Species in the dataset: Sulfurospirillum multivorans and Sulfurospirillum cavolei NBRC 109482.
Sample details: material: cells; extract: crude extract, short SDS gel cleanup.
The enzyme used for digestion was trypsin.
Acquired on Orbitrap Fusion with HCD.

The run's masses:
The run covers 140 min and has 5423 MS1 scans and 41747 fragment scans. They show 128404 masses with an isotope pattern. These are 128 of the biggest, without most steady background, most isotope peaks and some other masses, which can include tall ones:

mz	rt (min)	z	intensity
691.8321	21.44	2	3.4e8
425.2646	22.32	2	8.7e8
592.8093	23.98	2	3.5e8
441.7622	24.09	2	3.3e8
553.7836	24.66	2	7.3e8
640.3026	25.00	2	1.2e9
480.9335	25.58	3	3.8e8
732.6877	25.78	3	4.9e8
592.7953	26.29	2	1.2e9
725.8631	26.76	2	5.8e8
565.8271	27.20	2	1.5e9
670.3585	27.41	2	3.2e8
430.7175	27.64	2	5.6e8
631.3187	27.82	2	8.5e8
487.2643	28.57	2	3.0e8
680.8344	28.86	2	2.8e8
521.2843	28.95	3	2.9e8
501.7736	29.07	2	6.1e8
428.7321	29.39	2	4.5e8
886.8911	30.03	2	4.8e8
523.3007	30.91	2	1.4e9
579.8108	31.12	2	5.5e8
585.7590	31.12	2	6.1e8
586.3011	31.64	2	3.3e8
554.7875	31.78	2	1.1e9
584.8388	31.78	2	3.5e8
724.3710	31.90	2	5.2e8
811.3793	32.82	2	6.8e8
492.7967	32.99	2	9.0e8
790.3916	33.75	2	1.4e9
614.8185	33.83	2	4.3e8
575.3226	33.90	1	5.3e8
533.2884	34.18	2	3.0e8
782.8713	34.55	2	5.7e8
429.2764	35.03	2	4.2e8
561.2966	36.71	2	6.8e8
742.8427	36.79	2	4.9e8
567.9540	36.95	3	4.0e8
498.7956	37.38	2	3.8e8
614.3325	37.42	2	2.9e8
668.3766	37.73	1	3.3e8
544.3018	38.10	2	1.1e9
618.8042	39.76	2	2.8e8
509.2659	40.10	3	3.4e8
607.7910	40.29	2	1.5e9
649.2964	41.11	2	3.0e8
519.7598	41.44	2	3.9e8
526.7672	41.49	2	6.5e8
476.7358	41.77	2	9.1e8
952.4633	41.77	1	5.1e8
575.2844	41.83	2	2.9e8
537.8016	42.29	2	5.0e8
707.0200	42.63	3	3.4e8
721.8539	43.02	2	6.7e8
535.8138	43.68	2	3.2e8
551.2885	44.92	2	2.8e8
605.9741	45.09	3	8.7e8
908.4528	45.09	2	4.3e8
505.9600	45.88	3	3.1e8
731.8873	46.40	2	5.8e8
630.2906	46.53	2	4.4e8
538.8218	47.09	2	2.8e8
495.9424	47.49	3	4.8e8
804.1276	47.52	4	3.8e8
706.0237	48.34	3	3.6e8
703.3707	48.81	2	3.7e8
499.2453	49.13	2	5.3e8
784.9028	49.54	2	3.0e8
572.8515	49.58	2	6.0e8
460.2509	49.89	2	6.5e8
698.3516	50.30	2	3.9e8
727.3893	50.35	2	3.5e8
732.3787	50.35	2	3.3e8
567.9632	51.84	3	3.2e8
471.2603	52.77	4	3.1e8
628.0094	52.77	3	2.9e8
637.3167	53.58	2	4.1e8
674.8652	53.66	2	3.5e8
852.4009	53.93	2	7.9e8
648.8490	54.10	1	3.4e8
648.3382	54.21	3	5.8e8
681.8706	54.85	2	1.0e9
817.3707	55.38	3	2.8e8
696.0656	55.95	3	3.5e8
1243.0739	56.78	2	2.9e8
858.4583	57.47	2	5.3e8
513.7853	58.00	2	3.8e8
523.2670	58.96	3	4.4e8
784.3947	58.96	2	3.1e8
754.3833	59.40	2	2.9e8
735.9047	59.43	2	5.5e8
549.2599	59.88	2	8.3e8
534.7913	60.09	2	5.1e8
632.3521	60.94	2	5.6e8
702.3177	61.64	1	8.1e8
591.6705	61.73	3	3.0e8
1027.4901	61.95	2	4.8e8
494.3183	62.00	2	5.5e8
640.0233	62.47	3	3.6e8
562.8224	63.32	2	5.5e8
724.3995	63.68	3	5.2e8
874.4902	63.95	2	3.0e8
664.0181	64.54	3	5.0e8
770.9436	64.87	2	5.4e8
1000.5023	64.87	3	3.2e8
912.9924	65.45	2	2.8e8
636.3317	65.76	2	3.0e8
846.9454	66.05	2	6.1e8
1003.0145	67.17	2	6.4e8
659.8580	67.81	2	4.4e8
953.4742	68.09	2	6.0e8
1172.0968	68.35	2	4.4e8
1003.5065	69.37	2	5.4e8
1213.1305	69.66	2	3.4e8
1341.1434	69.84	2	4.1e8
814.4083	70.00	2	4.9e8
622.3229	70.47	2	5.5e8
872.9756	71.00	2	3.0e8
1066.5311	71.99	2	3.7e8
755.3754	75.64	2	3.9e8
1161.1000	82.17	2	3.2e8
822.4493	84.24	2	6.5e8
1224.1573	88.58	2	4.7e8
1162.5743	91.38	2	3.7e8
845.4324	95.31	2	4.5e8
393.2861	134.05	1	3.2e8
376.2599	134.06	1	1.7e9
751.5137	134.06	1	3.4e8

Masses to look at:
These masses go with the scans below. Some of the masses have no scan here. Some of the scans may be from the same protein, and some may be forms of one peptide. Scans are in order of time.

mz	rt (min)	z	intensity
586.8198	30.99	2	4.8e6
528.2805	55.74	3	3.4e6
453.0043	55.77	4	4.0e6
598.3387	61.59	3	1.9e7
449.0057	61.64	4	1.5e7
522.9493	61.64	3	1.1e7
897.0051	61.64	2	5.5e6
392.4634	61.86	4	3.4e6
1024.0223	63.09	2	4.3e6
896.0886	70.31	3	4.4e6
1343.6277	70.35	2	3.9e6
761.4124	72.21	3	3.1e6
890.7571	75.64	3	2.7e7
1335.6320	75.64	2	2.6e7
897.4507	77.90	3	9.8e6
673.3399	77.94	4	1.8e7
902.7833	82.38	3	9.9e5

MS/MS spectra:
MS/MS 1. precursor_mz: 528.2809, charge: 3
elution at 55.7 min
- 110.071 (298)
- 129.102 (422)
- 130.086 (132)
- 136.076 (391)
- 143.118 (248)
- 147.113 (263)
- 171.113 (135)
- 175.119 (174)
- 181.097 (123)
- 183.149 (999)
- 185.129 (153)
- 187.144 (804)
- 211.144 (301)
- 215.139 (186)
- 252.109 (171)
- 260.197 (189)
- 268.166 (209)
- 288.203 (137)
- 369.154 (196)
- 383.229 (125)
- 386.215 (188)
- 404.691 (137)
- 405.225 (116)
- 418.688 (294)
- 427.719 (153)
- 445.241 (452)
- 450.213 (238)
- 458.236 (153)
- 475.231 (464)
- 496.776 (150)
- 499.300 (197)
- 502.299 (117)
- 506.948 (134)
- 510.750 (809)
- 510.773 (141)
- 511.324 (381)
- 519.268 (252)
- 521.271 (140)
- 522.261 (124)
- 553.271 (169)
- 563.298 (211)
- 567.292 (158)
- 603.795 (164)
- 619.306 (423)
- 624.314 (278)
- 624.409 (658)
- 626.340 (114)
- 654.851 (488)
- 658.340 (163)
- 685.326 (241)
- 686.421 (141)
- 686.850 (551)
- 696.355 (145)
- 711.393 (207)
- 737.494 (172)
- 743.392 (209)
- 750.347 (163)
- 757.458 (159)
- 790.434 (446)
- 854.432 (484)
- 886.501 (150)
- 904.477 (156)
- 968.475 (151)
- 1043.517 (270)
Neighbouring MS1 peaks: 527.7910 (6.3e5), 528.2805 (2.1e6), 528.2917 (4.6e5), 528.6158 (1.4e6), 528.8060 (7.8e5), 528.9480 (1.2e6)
Explained peaks:
175.12  y1
450.21  y4
563.30  y5
854.43  y8
427.72  y8++
968.48  y9
553.27  y10++
658.34  y12++
686.85  y13++
458.24  y13+++
743.39  y14++
211.14  b2
268.17  b3
510.77  b10++
386.22  y4-CH4SO
499.30  y5-CH4SO
790.43  y8-CH4SO
904.48  y9-CH4SO
521.27  y10-CH4SO++
626.34  y12-CH4SO++
654.85  y13-CH4SO++
711.39  b7-H2O
696.36  b14-NH3++
183.15  a2
506.95  p-CH4SO+++
405.23  internal GPLH
110.07  imm H
Best candidate: PLGPLHNPGHLAGM[Oxidation]R (secure)
Source protein: Acetate kinase (ackA, A0AA86ALM5)

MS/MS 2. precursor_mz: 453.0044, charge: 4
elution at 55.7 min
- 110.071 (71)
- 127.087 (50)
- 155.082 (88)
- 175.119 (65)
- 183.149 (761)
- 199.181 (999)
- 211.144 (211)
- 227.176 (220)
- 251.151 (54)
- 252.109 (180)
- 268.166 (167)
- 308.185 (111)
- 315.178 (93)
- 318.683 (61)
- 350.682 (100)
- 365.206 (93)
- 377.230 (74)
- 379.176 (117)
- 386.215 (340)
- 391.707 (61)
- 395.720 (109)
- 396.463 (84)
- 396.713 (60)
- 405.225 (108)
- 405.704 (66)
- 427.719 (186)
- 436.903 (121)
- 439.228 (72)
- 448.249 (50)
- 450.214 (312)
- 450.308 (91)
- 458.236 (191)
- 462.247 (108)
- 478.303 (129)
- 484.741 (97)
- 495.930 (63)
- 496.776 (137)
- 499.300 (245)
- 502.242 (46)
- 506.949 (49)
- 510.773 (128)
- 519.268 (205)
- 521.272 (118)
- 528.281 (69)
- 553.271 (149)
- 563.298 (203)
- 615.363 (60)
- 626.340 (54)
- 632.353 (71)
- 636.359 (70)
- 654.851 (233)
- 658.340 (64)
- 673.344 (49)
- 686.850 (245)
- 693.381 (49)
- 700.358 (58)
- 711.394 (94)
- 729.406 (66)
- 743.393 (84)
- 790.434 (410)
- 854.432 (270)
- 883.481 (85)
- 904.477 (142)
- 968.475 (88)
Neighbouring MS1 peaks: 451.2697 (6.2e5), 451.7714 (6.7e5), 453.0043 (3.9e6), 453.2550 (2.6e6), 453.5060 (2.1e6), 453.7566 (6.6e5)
Relative to scan 1, the neutral mass is about 226.17 Da heavier. Recurring here: scan 1's y8, y8++, y9, y10++, y12++, y13++, y13+++ and y14++.
Explained peaks:
175.12  y1
379.18  y3
450.21  y4
563.30  y5
700.36  y6
350.68  y6++
854.43  y8
427.72  y8++
968.48  y9
484.74  y9++
553.27  y10++
658.34  y12++
439.23  y12+++
686.85  y13++
458.24  y13+++
743.39  y14++
495.93  y14+++
528.28  y15+++
396.46  y15++++
227.18  b2
315.18  y3-CH4SO
386.22  y4-CH4SO
499.30  y5-CH4SO
636.36  y6-CH4SO
318.68  y6-CH4SO++
693.38  y7-CH4SO
790.43  y8-CH4SO
395.72  y8-CH4SO++
904.48  y9-CH4SO
521.27  y10-CH4SO++
626.34  y12-CH4SO++
654.85  y13-CH4SO++
711.39  y14-CH4SO++
199.18  a2
127.09  internal GP-CO
155.08  internal GP
183.15  internal IP-CO
211.14  internal IP
251.15  internal LH
252.11  internal HN
268.17  internal PLG
405.23  internal GPLH
462.25  internal PLHN
478.30  internal PLGPL
615.36  internal PLGPLH
110.07  imm H
396.71  y15++++ isotope
Best candidate: LIPLGPLHNPGHLAGM[Oxidation]R (secure)
Source protein: Acetate kinase (ackA, A0AA86ALM5)

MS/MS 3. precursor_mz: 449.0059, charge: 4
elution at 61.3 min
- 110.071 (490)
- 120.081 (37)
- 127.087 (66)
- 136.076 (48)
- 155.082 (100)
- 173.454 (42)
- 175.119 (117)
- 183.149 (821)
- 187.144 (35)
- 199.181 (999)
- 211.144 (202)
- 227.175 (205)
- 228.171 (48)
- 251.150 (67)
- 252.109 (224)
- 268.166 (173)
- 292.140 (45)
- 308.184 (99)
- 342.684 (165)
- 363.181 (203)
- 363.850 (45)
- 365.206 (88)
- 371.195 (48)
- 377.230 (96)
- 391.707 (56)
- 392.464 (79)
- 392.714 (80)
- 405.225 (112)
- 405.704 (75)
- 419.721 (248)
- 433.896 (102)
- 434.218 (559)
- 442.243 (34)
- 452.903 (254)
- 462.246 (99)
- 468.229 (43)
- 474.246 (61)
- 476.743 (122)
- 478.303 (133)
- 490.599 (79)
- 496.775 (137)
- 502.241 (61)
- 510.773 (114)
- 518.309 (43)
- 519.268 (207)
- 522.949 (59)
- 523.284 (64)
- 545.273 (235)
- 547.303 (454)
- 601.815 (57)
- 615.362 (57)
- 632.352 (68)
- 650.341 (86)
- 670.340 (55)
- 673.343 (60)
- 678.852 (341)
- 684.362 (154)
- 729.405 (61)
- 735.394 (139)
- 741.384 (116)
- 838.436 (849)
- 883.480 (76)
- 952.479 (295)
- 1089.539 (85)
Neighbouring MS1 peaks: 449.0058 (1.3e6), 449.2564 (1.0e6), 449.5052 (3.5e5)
Relative to scan 2, this peptide measures about 15.99 Da lighter. Shared peaks include scan 2's b2 and y1. Moved by the same mass, divided by the ion's charge: that scan's y3 to 363.18, y4 to 434.22, y5 to 547.30, y6 to 684.36, y6++ to 342.68.
Explained peaks:
175.12  y1
363.18  y3
434.22  y4
547.30  y5
684.36  y6
342.68  y6++
741.38  y7
371.20  y7++
838.44  y8
419.72  y8++
952.48  y9
476.74  y9++
1089.54  y10
545.27  y10++
363.85  y10+++
601.82  y11++
650.34  y12++
433.90  y12+++
678.85  y13++
452.90  y13+++
735.39  y14++
490.60  y14+++
522.95  y15+++
392.46  y15++++
227.18  b2
468.23  y9-NH3++
670.34  y13-NH3++
199.18  a2
127.09  internal GP-CO
155.08  internal GP
183.15  internal IP-CO
211.14  internal IP
251.15  internal LH
252.11  internal HN
268.17  internal PLG
292.14  internal PGH
405.23  internal GPLH
462.25  internal PLHN
478.30  internal PLGPL
615.36  internal PLGPLH
110.07  imm H
392.71  y15++++ isotope
523.28  y15+++ isotope
Best candidate: LIPLGPLHNPGHLAGMR (secure)
Source protein: Acetate kinase (ackA, A0AA86ALM5)

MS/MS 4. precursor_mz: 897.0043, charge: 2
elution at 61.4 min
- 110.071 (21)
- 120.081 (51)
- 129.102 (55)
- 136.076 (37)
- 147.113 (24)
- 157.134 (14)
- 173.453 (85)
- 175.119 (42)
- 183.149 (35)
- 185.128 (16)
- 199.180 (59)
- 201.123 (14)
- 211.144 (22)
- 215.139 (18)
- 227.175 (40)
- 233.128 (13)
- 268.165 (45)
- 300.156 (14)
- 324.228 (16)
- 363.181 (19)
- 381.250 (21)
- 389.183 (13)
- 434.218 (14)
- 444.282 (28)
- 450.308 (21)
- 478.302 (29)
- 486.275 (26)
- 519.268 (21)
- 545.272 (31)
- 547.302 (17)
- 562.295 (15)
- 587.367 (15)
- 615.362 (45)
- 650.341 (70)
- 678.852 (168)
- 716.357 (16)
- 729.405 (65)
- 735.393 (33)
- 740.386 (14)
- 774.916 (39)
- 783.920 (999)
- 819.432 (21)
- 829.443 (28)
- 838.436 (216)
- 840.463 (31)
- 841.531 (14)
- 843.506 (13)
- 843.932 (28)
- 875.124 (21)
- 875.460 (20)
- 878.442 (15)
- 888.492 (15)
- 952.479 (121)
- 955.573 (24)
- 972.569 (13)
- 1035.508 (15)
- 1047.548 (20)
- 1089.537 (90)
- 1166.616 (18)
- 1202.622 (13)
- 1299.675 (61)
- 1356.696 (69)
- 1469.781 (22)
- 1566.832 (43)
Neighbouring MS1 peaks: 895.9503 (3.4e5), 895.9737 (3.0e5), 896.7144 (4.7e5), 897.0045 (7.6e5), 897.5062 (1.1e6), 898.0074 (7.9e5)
Same neutral mass as scan 3, at another charge and at about the same time. Recurring here: that scan's y5, y8, y9, y10, y10++, y12++, y13++ and y14++.
Explained peaks:
175.12  y1
363.18  y3
434.22  y4
547.30  y5
838.44  y8
952.48  y9
1089.54  y10
545.27  y10++
1202.62  y11
1299.68  y12
650.34  y12++
1356.70  y13
678.85  y13++
1469.78  y14
735.39  y14++
1566.83  y15
783.92  y15++
840.46  y16++
227.18  b2
324.23  b3
841.53  b8
955.57  b9
199.18  a2
888.49  p-NH3++
157.13  internal LA-CO
183.15  internal IP-CO
185.13  internal LA
211.14  internal IP
268.17  internal PLG
381.25  internal IPLG
478.30  internal PLGPL
615.36  internal PLGPLH
110.07  imm H
Best candidate: LIPLGPLHNPGHLAGMR (secure)
Source protein: Acetate kinase (ackA, A0AA86ALM5)

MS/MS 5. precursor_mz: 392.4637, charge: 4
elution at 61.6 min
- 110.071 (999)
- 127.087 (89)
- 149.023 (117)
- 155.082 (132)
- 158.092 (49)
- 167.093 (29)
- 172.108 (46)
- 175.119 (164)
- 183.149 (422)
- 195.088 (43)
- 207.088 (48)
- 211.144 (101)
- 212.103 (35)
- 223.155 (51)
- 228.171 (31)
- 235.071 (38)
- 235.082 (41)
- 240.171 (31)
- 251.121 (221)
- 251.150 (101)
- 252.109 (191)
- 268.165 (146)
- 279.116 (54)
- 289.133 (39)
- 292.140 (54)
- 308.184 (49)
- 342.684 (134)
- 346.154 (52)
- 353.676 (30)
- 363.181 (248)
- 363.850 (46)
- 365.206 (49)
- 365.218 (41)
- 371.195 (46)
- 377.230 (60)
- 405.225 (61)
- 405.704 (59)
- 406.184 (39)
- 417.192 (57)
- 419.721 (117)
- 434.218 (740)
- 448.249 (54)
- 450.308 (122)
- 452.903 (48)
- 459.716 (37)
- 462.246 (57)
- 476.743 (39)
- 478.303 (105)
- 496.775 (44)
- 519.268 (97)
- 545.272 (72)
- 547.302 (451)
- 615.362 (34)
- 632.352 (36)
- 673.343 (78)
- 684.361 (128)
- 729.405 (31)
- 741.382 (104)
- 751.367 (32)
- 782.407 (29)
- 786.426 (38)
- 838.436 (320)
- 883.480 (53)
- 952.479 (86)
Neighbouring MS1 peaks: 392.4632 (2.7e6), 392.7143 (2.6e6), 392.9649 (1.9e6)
Compared with scan 1, this peptide measures about 16.00 Da lighter. The peaks in common include scan 1's b2, b3 and y1. Shifted by that mass, divided by the ion's charge: that scan's y4 to 434.22, y5 to 547.30, y8 to 838.44, y8++ to 419.72, y9 to 952.48.
Explained peaks:
175.12  y1
363.18  y3
434.22  y4
547.30  y5
684.36  y6
342.68  y6++
741.38  y7
371.20  y7++
838.44  y8
419.72  y8++
952.48  y9
476.74  y9++
545.27  y10++
363.85  y10+++
452.90  y13+++
211.14  b2
268.17  b3
365.22  b4
478.30  b5
615.36  b6
308.18  b6++
729.41  b7
365.21  b7++
883.48  b9
158.09  y1-NH3
289.13  y2-NH3
346.15  y3-NH3
417.19  y4-NH3
183.15  a2
240.17  a3
450.31  a5
127.09  internal GP-CO
155.08  internal GP
167.09  internal GH-CO
195.09  internal GH
212.10  internal NP
223.16  internal LH-CO
251.15  internal LH
252.11  internal HN
292.14  internal PGH
405.23  internal GPLH
406.18  internal HNPG
462.25  internal PLHN
110.07  imm H
Best candidate: PLGPLHNPGHLAGMR (secure)
Source protein: Acetate kinase (ackA, A0AA86ALM5)

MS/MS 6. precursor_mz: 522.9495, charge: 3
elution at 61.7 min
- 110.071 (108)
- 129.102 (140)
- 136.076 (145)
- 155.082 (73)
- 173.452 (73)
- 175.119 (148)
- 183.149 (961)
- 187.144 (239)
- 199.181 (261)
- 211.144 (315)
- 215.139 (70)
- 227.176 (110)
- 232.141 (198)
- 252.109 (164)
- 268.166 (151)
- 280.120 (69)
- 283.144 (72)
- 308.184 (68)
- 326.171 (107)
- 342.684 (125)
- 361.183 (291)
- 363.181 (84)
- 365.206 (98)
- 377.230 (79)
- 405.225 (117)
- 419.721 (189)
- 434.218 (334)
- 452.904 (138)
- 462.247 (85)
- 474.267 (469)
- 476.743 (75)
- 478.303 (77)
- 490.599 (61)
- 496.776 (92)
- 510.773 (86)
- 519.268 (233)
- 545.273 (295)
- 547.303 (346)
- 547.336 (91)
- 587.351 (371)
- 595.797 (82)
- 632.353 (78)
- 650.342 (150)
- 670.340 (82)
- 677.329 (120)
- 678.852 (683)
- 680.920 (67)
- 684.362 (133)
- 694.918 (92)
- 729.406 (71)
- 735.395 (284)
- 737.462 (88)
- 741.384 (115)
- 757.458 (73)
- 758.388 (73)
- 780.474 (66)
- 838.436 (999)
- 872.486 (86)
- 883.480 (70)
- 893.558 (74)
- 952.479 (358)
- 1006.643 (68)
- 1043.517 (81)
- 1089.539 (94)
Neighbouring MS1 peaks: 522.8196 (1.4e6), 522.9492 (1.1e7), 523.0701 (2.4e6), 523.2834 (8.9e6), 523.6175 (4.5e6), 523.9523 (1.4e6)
The same neutral mass as scan 5, at another charge and at about the same time. Shared peaks include scan 5's y6++, y7, y8, y8++, y9, y9++, y10++ and y13+++.
Explained peaks:
175.12  y1
363.18  y3
434.22  y4
547.30  y5
684.36  y6
342.68  y6++
741.38  y7
838.44  y8
419.72  y8++
952.48  y9
476.74  y9++
1089.54  y10
545.27  y10++
650.34  y12++
678.85  y13++
452.90  y13+++
735.40  y14++
490.60  y14+++
211.14  b2
268.17  b3
478.30  b5
308.18  b6++
729.41  b7
365.21  b7++
883.48  b9
510.77  b10++
670.34  y13-NH3++
183.15  a2
155.08  internal GP
252.11  internal HN
405.23  internal GPLH
462.25  internal PLHN
110.07  imm H
Best candidate: PLGPLHNPGHLAGMR (secure)
Source protein: Acetate kinase (ackA, A0AA86ALM5)

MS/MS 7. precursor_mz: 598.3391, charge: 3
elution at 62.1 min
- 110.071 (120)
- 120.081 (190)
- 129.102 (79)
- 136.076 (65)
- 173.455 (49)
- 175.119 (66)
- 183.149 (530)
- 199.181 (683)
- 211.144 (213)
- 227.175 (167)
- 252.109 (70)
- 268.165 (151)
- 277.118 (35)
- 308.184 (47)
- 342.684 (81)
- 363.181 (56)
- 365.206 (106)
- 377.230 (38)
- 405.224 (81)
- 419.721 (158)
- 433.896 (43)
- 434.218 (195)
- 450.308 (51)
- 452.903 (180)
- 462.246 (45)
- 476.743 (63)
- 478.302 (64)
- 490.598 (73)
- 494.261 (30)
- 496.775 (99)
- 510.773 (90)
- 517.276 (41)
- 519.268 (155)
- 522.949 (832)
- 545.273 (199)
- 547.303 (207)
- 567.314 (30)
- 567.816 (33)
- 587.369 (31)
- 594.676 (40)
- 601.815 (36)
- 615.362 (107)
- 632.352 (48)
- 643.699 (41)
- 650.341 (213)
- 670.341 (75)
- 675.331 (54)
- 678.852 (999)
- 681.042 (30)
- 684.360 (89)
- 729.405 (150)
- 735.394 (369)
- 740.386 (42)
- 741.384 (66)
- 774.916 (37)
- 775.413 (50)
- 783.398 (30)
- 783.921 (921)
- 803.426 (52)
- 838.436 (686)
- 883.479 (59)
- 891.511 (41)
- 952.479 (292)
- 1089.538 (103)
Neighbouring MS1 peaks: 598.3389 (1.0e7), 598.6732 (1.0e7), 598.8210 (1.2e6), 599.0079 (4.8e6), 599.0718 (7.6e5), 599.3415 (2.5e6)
The same neutral mass as scan 3, at another charge. Shared peaks include that scan's y10, y10++, y11++, y12++, y13++, y14++, y14+++ and y15+++.
Explained peaks:
175.12  y1
363.18  y3
434.22  y4
547.30  y5
684.36  y6
342.68  y6++
741.38  y7
838.44  y8
419.72  y8++
952.48  y9
476.74  y9++
1089.54  y10
545.27  y10++
601.82  y11++
650.34  y12++
678.85  y13++
735.39  y14++
490.60  y14+++
783.92  y15++
522.95  y15+++
227.18  b2
670.34  y13-NH3++
775.41  y15-NH3++
199.18  a2
183.15  internal IP-CO
211.14  internal IP
252.11  internal HN
268.17  internal PLG
405.22  internal GPLH
462.25  internal PLHN
478.30  internal PLGPL
615.36  internal PLGPLH
110.07  imm H
Best candidate: LIPLGPLHNPGHLAGMR (secure)
Source protein: Acetate kinase (ackA, A0AA86ALM5)

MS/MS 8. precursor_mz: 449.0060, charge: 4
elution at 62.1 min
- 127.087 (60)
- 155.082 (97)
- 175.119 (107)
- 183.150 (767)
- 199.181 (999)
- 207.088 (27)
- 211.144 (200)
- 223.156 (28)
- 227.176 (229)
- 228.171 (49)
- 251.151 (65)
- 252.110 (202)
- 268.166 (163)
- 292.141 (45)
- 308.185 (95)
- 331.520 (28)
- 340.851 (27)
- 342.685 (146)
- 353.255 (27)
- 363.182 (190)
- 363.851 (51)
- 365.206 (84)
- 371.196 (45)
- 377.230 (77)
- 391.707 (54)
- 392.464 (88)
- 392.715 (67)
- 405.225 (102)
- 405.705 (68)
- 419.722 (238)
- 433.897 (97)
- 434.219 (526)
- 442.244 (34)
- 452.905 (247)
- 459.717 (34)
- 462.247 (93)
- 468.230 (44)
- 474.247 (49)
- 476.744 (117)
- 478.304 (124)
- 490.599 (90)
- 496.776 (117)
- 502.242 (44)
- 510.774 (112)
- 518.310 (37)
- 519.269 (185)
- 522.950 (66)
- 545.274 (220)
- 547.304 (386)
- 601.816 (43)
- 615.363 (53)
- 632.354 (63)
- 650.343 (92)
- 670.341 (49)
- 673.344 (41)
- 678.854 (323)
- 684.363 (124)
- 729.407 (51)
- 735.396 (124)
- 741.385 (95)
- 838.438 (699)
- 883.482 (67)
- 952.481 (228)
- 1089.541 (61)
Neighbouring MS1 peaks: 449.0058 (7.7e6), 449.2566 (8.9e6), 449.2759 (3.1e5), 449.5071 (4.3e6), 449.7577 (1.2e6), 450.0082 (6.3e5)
The same precursor as scan 3. Recurring here: scan 3's y12++, y12+++, y13++, y13+++, y14++, y14+++, y15+++ and y15++++.
Explained peaks:
175.12  y1
363.18  y3
434.22  y4
547.30  y5
684.36  y6
342.69  y6++
741.39  y7
371.20  y7++
838.44  y8
419.72  y8++
952.48  y9
476.74  y9++
1089.54  y10
545.27  y10++
363.85  y10+++
601.82  y11++
650.34  y12++
433.90  y12+++
678.85  y13++
452.91  y13+++
735.40  y14++
490.60  y14+++
522.95  y15+++
392.46  y15++++
227.18  b2
468.23  y9-NH3++
670.34  y13-NH3++
518.31  b10-NH3++
199.18  a2
127.09  internal GP-CO
155.08  internal GP
183.15  internal IP-CO
211.14  internal IP
223.16  internal LH-CO
251.15  internal LH
252.11  internal HN
268.17  internal PLG
292.14  internal PGH
405.23  internal GPLH
462.25  internal PLHN
478.30  internal PLGPL
615.36  internal PLGPLH
392.72  y15++++ isotope
Best candidate: LIPLGPLHNPGHLAGMR (secure)
Source protein: Acetate kinase (ackA, A0AA86ALM5)

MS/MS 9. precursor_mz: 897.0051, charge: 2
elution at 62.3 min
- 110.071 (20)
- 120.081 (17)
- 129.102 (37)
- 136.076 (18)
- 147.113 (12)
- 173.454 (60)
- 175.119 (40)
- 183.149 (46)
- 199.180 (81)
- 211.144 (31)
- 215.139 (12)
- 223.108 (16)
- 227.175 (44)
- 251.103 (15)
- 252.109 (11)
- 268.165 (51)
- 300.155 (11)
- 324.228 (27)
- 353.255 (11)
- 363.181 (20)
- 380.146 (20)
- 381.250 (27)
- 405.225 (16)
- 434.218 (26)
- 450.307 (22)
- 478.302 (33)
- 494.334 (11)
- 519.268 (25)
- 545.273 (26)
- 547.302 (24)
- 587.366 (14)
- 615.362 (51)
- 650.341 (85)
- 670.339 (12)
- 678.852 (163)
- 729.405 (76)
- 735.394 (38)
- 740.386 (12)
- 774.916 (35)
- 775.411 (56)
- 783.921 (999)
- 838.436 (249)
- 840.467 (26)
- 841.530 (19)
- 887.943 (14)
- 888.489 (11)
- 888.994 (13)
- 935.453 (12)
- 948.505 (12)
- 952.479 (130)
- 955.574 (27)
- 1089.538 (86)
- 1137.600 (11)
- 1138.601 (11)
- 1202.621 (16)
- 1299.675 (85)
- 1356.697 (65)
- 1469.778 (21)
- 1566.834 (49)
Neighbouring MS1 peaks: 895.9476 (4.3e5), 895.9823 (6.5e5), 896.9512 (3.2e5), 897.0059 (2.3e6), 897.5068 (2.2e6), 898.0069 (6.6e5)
The same neutral mass as scan 7, at another charge and at about the same time. The peaks in common include scan 7's y8, y9, y10, y10++, y12++, y13++, y14++ and y15++.
Explained peaks:
175.12  y1
363.18  y3
434.22  y4
547.30  y5
838.44  y8
952.48  y9
1089.54  y10
545.27  y10++
1202.62  y11
1299.68  y12
650.34  y12++
1356.70  y13
678.85  y13++
1469.78  y14
735.39  y14++
1566.83  y15
783.92  y15++
840.47  y16++
227.18  b2
324.23  b3
494.33  b5
841.53  b8
955.57  b9
935.45  y9-NH3
670.34  y13-NH3++
775.41  y15-NH3++
199.18  a2
888.49  p-NH3++
183.15  internal IP-CO
211.14  internal IP
252.11  internal HN
268.17  internal PLG
381.25  internal IPLG
405.23  internal GPLH
478.30  internal PLGPL
615.36  internal PLGPLH
110.07  imm H
888.99  p-NH3++ isotope
Best candidate: LIPLGPLHNPGHLAGMR (secure)
Source protein: Acetate kinase (ackA, A0AA86ALM5)

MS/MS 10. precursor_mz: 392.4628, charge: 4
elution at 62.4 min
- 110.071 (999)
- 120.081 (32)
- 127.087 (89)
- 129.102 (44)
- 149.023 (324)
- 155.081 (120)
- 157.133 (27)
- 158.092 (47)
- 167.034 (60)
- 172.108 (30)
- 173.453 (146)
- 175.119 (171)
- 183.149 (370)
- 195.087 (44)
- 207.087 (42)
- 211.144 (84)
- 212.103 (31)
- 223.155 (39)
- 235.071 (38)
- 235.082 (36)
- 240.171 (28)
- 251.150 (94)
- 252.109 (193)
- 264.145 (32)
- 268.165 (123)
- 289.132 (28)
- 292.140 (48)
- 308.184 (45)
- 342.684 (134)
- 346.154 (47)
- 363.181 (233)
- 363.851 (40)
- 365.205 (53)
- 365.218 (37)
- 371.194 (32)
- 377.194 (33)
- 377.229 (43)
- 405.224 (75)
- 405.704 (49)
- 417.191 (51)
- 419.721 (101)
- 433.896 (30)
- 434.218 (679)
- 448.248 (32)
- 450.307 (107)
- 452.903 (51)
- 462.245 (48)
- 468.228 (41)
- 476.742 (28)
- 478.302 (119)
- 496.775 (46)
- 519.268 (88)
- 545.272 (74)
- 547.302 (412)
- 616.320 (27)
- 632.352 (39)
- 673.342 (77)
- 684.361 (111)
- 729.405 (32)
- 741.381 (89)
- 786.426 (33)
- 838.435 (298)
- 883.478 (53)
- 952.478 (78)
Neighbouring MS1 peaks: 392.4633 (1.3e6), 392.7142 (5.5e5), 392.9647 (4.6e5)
Same precursor as scan 5. Shared peaks include scan 5's y7++, y8, y8++, y9, y9++, y10++, y10+++ and y13+++.
Explained peaks:
175.12  y1
363.18  y3
434.22  y4
547.30  y5
684.36  y6
342.68  y6++
741.38  y7
371.19  y7++
838.44  y8
419.72  y8++
952.48  y9
476.74  y9++
545.27  y10++
363.85  y10+++
433.90  y12+++
452.90  y13+++
211.14  b2
268.17  b3
365.22  b4
478.30  b5
308.18  b6++
729.41  b7
365.21  b7++
883.48  b9
158.09  y1-NH3
289.13  y2-NH3
346.15  y3-NH3
417.19  y4-NH3
468.23  y9-NH3++
183.15  a2
240.17  a3
450.31  a5
127.09  internal GP-CO
155.08  internal GP
195.09  internal GH
212.10  internal NP
223.16  internal LH-CO
251.15  internal LH
252.11  internal HN
292.14  internal PGH
405.22  internal GPLH
462.25  internal PLHN
616.32  internal PLHNPG
110.07  imm H
Best candidate: PLGPLHNPGHLAGMR (secure)
Source protein: Acetate kinase (ackA, A0AA86ALM5)

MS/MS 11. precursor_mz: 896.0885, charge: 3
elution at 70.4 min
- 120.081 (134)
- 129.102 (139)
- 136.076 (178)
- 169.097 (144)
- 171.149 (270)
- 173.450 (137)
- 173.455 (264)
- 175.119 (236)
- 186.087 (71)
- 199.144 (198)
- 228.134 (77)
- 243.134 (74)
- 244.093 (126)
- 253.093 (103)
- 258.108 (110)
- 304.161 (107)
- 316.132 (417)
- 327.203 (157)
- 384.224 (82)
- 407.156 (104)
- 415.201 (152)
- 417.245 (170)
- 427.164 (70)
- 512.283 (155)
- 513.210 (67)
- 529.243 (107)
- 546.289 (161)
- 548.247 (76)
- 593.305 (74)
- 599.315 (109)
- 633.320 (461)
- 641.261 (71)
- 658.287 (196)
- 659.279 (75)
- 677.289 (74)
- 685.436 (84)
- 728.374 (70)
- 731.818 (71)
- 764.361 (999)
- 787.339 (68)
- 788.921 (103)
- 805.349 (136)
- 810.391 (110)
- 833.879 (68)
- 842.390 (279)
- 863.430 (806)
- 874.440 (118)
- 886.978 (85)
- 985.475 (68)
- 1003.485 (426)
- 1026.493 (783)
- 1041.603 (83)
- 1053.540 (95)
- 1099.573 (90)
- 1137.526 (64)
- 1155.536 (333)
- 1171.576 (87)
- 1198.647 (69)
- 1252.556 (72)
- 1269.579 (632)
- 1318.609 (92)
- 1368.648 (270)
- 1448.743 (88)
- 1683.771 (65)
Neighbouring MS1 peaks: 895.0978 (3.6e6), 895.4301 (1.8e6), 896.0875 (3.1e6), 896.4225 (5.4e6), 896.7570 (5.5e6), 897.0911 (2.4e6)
Explained peaks:
175.12  y1
304.16  y2
417.25  y3
546.29  y4
633.32  y5
764.36  y6
863.43  y7
1026.49  y8
1155.54  y9
1269.58  y10
1368.65  y11
1683.77  y14
842.39  y14++
199.14  b2
327.20  b3
384.22  b4
512.28  b6
599.32  b7
874.44  b9
1003.49  b10
1171.58  b12
1318.61  b13
1137.53  y9-H2O
1252.56  y10-NH3
810.39  y14-CH4SO++
833.88  y14-NH3++
728.37  b8-H2O
985.48  b10-H2O
171.15  a2
169.10  internal PA
186.09  internal QG
228.13  internal VQ
243.13  internal EI
244.09  internal NE
258.11  internal QE
316.13  internal PAM[Oxidation]
407.16  internal NEY
415.20  internal PAM[Oxidation]V
529.24  internal PAM[Oxidation]VN
658.29  internal PAM[Oxidation]VNE
120.08  imm F
136.08  imm Y
Best candidate: VVQGGASFQEPAM[Oxidation]VNEYVMSEIER (secure)
Source protein: Acetate kinase (ackA, A0AA86ALM5)

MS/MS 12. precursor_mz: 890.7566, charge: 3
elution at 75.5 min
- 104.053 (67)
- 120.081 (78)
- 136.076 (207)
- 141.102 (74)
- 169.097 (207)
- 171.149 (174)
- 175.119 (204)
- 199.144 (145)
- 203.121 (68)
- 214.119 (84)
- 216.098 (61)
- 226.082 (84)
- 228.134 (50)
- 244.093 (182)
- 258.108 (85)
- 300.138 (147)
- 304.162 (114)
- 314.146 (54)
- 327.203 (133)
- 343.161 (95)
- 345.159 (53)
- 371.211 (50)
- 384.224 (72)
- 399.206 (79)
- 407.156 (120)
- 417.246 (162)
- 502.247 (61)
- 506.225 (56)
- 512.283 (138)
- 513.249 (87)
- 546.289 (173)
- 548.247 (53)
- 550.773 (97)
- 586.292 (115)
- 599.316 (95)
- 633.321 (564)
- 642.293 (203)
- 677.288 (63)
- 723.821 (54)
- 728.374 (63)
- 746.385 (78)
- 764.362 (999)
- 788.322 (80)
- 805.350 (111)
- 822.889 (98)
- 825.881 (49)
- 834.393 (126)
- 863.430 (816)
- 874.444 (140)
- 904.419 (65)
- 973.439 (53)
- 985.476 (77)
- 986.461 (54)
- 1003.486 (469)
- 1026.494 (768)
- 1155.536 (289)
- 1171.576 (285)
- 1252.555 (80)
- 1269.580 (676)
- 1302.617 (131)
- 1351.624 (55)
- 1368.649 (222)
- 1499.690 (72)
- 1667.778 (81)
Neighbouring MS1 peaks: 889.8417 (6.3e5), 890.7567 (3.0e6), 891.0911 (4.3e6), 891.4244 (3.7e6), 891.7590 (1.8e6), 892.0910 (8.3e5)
Against scan 11, the neutral mass is about 16.00 Da lighter. Shared peaks include that scan's y4, y5, y6, y7, y8, y9, y10 and y11. Shifted by that mass, divided by the ion's charge: scan 11's b13 to 1302.62, y14 to 1667.78, y14++ to 834.39.
Explained peaks:
175.12  y1
304.16  y2
417.25  y3
546.29  y4
633.32  y5
764.36  y6
863.43  y7
1026.49  y8
1155.54  y9
1269.58  y10
1368.65  y11
1499.69  y12
1667.78  y14
834.39  y14++
199.14  b2
327.20  b3
384.22  b4
512.28  b6
599.32  b7
746.39  b8
874.44  b9
1003.49  b10
1171.58  b12
1302.62  b13
1252.56  y10-NH3
1351.62  y11-NH3
825.88  y14-NH3++
728.37  b8-H2O
985.48  b10-H2O
986.46  b10-NH3
171.15  a2
141.10  internal PA-CO
169.10  internal PA
214.12  internal VN
216.10  internal GAS
226.08  internal NE-H2O
228.13  internal VQ
244.09  internal NE
258.11  internal QE
300.14  internal PAM
314.15  internal QGGA
343.16  internal VNE
345.16  internal MVN
399.21  internal PAMV
407.16  internal NEY
506.23  internal VNEY
513.25  internal PAMVN
642.29  internal PAMVNE
104.05  imm M
120.08  imm F
136.08  imm Y
Best candidate: VVQGGASFQEPAMVNEYVMSEIER (secure)
Source protein: Acetate kinase (ackA, A0AA86ALM5)

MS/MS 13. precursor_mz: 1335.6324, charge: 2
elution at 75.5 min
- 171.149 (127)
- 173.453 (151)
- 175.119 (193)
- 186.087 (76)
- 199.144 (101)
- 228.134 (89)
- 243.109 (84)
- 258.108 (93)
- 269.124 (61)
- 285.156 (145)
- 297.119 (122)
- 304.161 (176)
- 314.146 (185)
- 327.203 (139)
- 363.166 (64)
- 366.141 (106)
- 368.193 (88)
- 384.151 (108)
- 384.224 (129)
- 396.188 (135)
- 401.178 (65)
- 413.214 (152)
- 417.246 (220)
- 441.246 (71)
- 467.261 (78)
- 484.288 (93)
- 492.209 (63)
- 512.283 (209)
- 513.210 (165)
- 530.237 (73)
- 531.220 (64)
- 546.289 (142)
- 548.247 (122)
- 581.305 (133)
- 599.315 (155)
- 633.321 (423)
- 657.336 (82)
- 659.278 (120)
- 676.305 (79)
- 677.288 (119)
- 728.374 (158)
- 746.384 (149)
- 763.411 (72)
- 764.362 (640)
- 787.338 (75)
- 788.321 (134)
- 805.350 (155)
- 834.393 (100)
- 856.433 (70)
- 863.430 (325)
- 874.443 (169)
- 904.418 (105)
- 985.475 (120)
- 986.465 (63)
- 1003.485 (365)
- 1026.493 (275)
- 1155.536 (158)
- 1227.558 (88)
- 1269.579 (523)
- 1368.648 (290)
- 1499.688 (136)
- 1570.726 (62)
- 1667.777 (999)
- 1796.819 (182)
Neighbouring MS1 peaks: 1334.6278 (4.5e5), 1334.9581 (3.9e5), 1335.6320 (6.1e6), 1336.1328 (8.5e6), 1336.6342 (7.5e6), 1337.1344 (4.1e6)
The same neutral mass as scan 12, at another charge and at about the same time. Recurring here: that scan's y7, y8, y9, y10, y11, y12, y14 and y14++.
Explained peaks:
175.12  y1
304.16  y2
417.25  y3
546.29  y4
633.32  y5
764.36  y6
863.43  y7
1026.49  y8
1155.54  y9
1269.58  y10
1368.65  y11
1499.69  y12
1570.73  y13
1667.78  y14
834.39  y14++
1796.82  y15
199.14  b2
327.20  b3
384.22  b4
441.25  b5
512.28  b6
599.32  b7
746.38  b8
874.44  b9
1003.49  b10
1227.56  y22-H2O++
581.31  b7-H2O
728.37  b8-H2O
856.43  b9-H2O
985.48  b10-H2O
986.47  b10-NH3
171.15  a2
484.29  a6
186.09  internal QG
228.13  internal VQ
243.11  internal QGG
258.11  internal QE
285.16  internal VQG
314.15  internal QGGA
363.17  internal SFQ
492.21  internal SFQE
Best candidate: VVQGGASFQEPAMVNEYVMSEIER (secure)
Source protein: Acetate kinase (ackA, A0AA86ALM5)

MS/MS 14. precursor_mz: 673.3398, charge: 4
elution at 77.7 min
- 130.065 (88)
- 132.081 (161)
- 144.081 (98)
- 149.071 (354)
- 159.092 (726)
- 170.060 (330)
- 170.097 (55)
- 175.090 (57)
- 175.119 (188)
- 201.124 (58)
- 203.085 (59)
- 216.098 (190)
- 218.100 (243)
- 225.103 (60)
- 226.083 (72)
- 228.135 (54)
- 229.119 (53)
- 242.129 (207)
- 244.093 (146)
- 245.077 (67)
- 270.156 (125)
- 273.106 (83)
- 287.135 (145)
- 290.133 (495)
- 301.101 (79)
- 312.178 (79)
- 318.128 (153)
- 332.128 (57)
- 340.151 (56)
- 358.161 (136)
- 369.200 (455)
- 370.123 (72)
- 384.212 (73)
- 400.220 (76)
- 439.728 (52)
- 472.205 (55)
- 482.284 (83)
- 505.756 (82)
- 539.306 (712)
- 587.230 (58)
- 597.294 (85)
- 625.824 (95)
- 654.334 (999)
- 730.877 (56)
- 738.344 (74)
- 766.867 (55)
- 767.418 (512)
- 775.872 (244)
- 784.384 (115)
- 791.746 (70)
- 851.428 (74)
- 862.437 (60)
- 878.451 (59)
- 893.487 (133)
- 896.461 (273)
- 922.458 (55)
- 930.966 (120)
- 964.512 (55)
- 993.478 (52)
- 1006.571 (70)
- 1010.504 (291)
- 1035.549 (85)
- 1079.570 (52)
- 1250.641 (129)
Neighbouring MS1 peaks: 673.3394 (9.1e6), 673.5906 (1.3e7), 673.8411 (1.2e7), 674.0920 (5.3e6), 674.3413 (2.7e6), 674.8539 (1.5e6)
Explained peaks:
175.12  y1
312.18  y2
369.20  y3
482.28  y4
539.31  y5
270.16  y5++
654.33  y6
767.42  y7
384.21  y7++
896.46  y8
1010.50  y9
505.76  y9++
862.44  y16++
930.97  y17++
1079.57  y20++
791.75  y22+++
318.13  b2
784.38  b14++
878.45  y8-H2O
439.73  y8-H2O++
993.48  y9-NH3
922.46  y17-NH3++
587.23  b5-NH3
597.29  b11-NH3++
775.87  b14-NH3++
290.13  a2
201.12  internal DL-CO
216.10  internal SQ
226.08  internal NE-H2O
228.14  internal LN
229.12  internal DL
244.09  internal NE
245.08  internal ED
287.14  internal SQA
340.15  internal IED-H2O
358.16  internal IED
400.22  internal SQAL
472.21  internal EDLN
159.09  imm W
Best candidate: WMSQALIHSGVIEDLNELDGIGHR (secure)
Source protein: Acetate kinase (ackA, A0AA86ALM5)

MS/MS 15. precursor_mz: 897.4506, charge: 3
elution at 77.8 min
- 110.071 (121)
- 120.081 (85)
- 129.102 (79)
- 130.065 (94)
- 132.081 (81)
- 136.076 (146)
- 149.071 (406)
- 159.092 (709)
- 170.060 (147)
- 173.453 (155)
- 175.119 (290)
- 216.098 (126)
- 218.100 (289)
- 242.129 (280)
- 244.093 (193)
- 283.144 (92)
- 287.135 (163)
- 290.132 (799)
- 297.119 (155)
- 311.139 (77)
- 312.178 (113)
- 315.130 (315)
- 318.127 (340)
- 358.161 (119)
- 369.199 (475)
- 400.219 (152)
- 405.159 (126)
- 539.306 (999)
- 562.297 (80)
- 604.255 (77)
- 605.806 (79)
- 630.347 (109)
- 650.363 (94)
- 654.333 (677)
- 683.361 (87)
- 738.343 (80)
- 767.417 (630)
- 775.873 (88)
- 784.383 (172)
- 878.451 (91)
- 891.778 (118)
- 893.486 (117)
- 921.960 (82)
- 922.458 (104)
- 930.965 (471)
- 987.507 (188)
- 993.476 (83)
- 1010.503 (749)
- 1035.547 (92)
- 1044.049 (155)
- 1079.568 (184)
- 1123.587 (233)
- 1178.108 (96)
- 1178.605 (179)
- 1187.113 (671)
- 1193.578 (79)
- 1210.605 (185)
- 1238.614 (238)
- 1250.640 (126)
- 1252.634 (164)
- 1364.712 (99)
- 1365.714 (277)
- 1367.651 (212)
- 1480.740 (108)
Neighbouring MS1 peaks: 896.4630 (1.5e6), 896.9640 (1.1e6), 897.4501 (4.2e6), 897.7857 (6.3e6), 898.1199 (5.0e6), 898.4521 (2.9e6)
Same neutral mass as scan 14, in a different charge state and at about the same time. Shared peaks include that scan's y2, y3, y5, y6, y7, y9, y17++ and y20++.
Explained peaks:
175.12  y1
312.18  y2
369.20  y3
539.31  y5
654.33  y6
767.42  y7
1010.50  y9
1123.59  y10
562.30  y10++
1238.61  y11
1367.65  y12
1480.74  y13
930.97  y17++
987.51  y18++
1044.05  y19++
1079.57  y20++
1187.11  y22++
1252.63  y23++
318.13  b2
405.16  b3
604.26  b5
1210.61  b11
605.81  b11++
784.38  b14++
878.45  y8-H2O
993.48  y9-NH3
921.96  y17-H2O++
922.46  y17-NH3++
1178.11  y22-H2O++
1178.61  y22-NH3++
1193.58  b11-NH3
775.87  b14-NH3++
290.13  a2
891.78  p-NH3+++
216.10  internal SQ
244.09  internal NE
287.14  internal SQA
358.16  internal IED
400.22  internal SQAL
110.07  imm H
159.09  imm W
Best candidate: WMSQALIHSGVIEDLNELDGIGHR (secure)
Source protein: Acetate kinase (ackA, A0AA86ALM5)

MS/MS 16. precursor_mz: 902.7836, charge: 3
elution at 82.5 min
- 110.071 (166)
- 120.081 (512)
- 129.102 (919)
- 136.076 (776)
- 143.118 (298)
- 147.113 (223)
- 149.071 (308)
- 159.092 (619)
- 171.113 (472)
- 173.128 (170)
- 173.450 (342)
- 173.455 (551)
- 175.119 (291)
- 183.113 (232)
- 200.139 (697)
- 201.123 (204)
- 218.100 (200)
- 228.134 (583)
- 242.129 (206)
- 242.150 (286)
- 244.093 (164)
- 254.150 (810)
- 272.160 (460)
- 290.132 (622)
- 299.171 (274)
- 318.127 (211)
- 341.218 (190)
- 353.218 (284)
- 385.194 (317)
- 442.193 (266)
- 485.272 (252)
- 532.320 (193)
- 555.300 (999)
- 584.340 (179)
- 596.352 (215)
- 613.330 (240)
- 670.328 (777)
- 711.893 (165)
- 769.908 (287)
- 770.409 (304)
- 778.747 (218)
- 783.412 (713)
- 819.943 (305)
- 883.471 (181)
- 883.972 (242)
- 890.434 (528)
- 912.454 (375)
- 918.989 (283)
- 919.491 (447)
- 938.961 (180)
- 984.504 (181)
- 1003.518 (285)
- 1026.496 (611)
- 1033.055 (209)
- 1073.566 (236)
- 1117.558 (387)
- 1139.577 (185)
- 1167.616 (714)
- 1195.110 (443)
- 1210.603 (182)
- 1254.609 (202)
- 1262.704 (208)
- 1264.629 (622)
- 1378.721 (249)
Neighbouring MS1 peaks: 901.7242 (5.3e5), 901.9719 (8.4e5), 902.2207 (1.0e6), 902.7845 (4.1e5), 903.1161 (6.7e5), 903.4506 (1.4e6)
Against scan 14, this peptide measures about 16.00 Da heavier. The peaks in common include that scan's b2 and y1. Shifted by that mass: scan 14's y3 to 385.19, y5 to 555.30, y6 to 670.33, y7 to 783.41, y8 to 912.45.
Explained peaks:
175.12  y1
385.19  y3
555.30  y5
670.33  y6
783.41  y7
912.45  y8
1026.50  y9
1139.58  y10
1254.61  y11
938.96  y17++
1195.11  y22++
318.13  b2
1210.60  b11
290.13  a2
228.13  internal GIG
110.07  imm H
159.09  imm W
Best candidate: WMSQALIHSGVIEDLNELDGIGH[Oxidation]R (favoured)
Source protein: Acetate kinase (ackA, A0AA86ALM5), if the peptide is right

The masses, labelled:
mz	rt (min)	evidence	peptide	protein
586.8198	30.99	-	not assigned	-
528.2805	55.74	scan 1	PLGPLHNPGHLAGM[Oxidation]R	ackA
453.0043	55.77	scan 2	LIPLGPLHNPGHLAGM[Oxidation]R	ackA
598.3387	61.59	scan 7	LIPLGPLHNPGHLAGMR	ackA
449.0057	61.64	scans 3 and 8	LIPLGPLHNPGHLAGMR	ackA
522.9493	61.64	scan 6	PLGPLHNPGHLAGMR	ackA
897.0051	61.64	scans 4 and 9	LIPLGPLHNPGHLAGMR	ackA
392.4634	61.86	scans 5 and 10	PLGPLHNPGHLAGMR	ackA
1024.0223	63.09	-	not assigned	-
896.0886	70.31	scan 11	VVQGGASFQEPAM[Oxidation]VNEYVMSEIER	ackA
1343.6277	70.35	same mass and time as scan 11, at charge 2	VVQGGASFQEPAM[Oxidation]VNEYVMSEIER	ackA
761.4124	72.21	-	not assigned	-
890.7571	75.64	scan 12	VVQGGASFQEPAMVNEYVMSEIER	ackA
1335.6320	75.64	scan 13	VVQGGASFQEPAMVNEYVMSEIER	ackA
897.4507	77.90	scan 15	WMSQALIHSGVIEDLNELDGIGHR	ackA
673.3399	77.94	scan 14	WMSQALIHSGVIEDLNELDGIGHR	ackA
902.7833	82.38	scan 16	WMSQALIHSGVIEDLNELDGIGH[Oxidation]R (uncertain)	ackA, if the peptide is right

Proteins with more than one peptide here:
- Scans 1, 2, 3, 4, 5, 6, 7, 8, 9, 10, 11, 12, 13, 14 and 15: 4 peptides of Acetate kinase (ackA, A0AA86ALM5). These scans cover residues 70-134 of its 402 residues. Scan 16 may belong here too.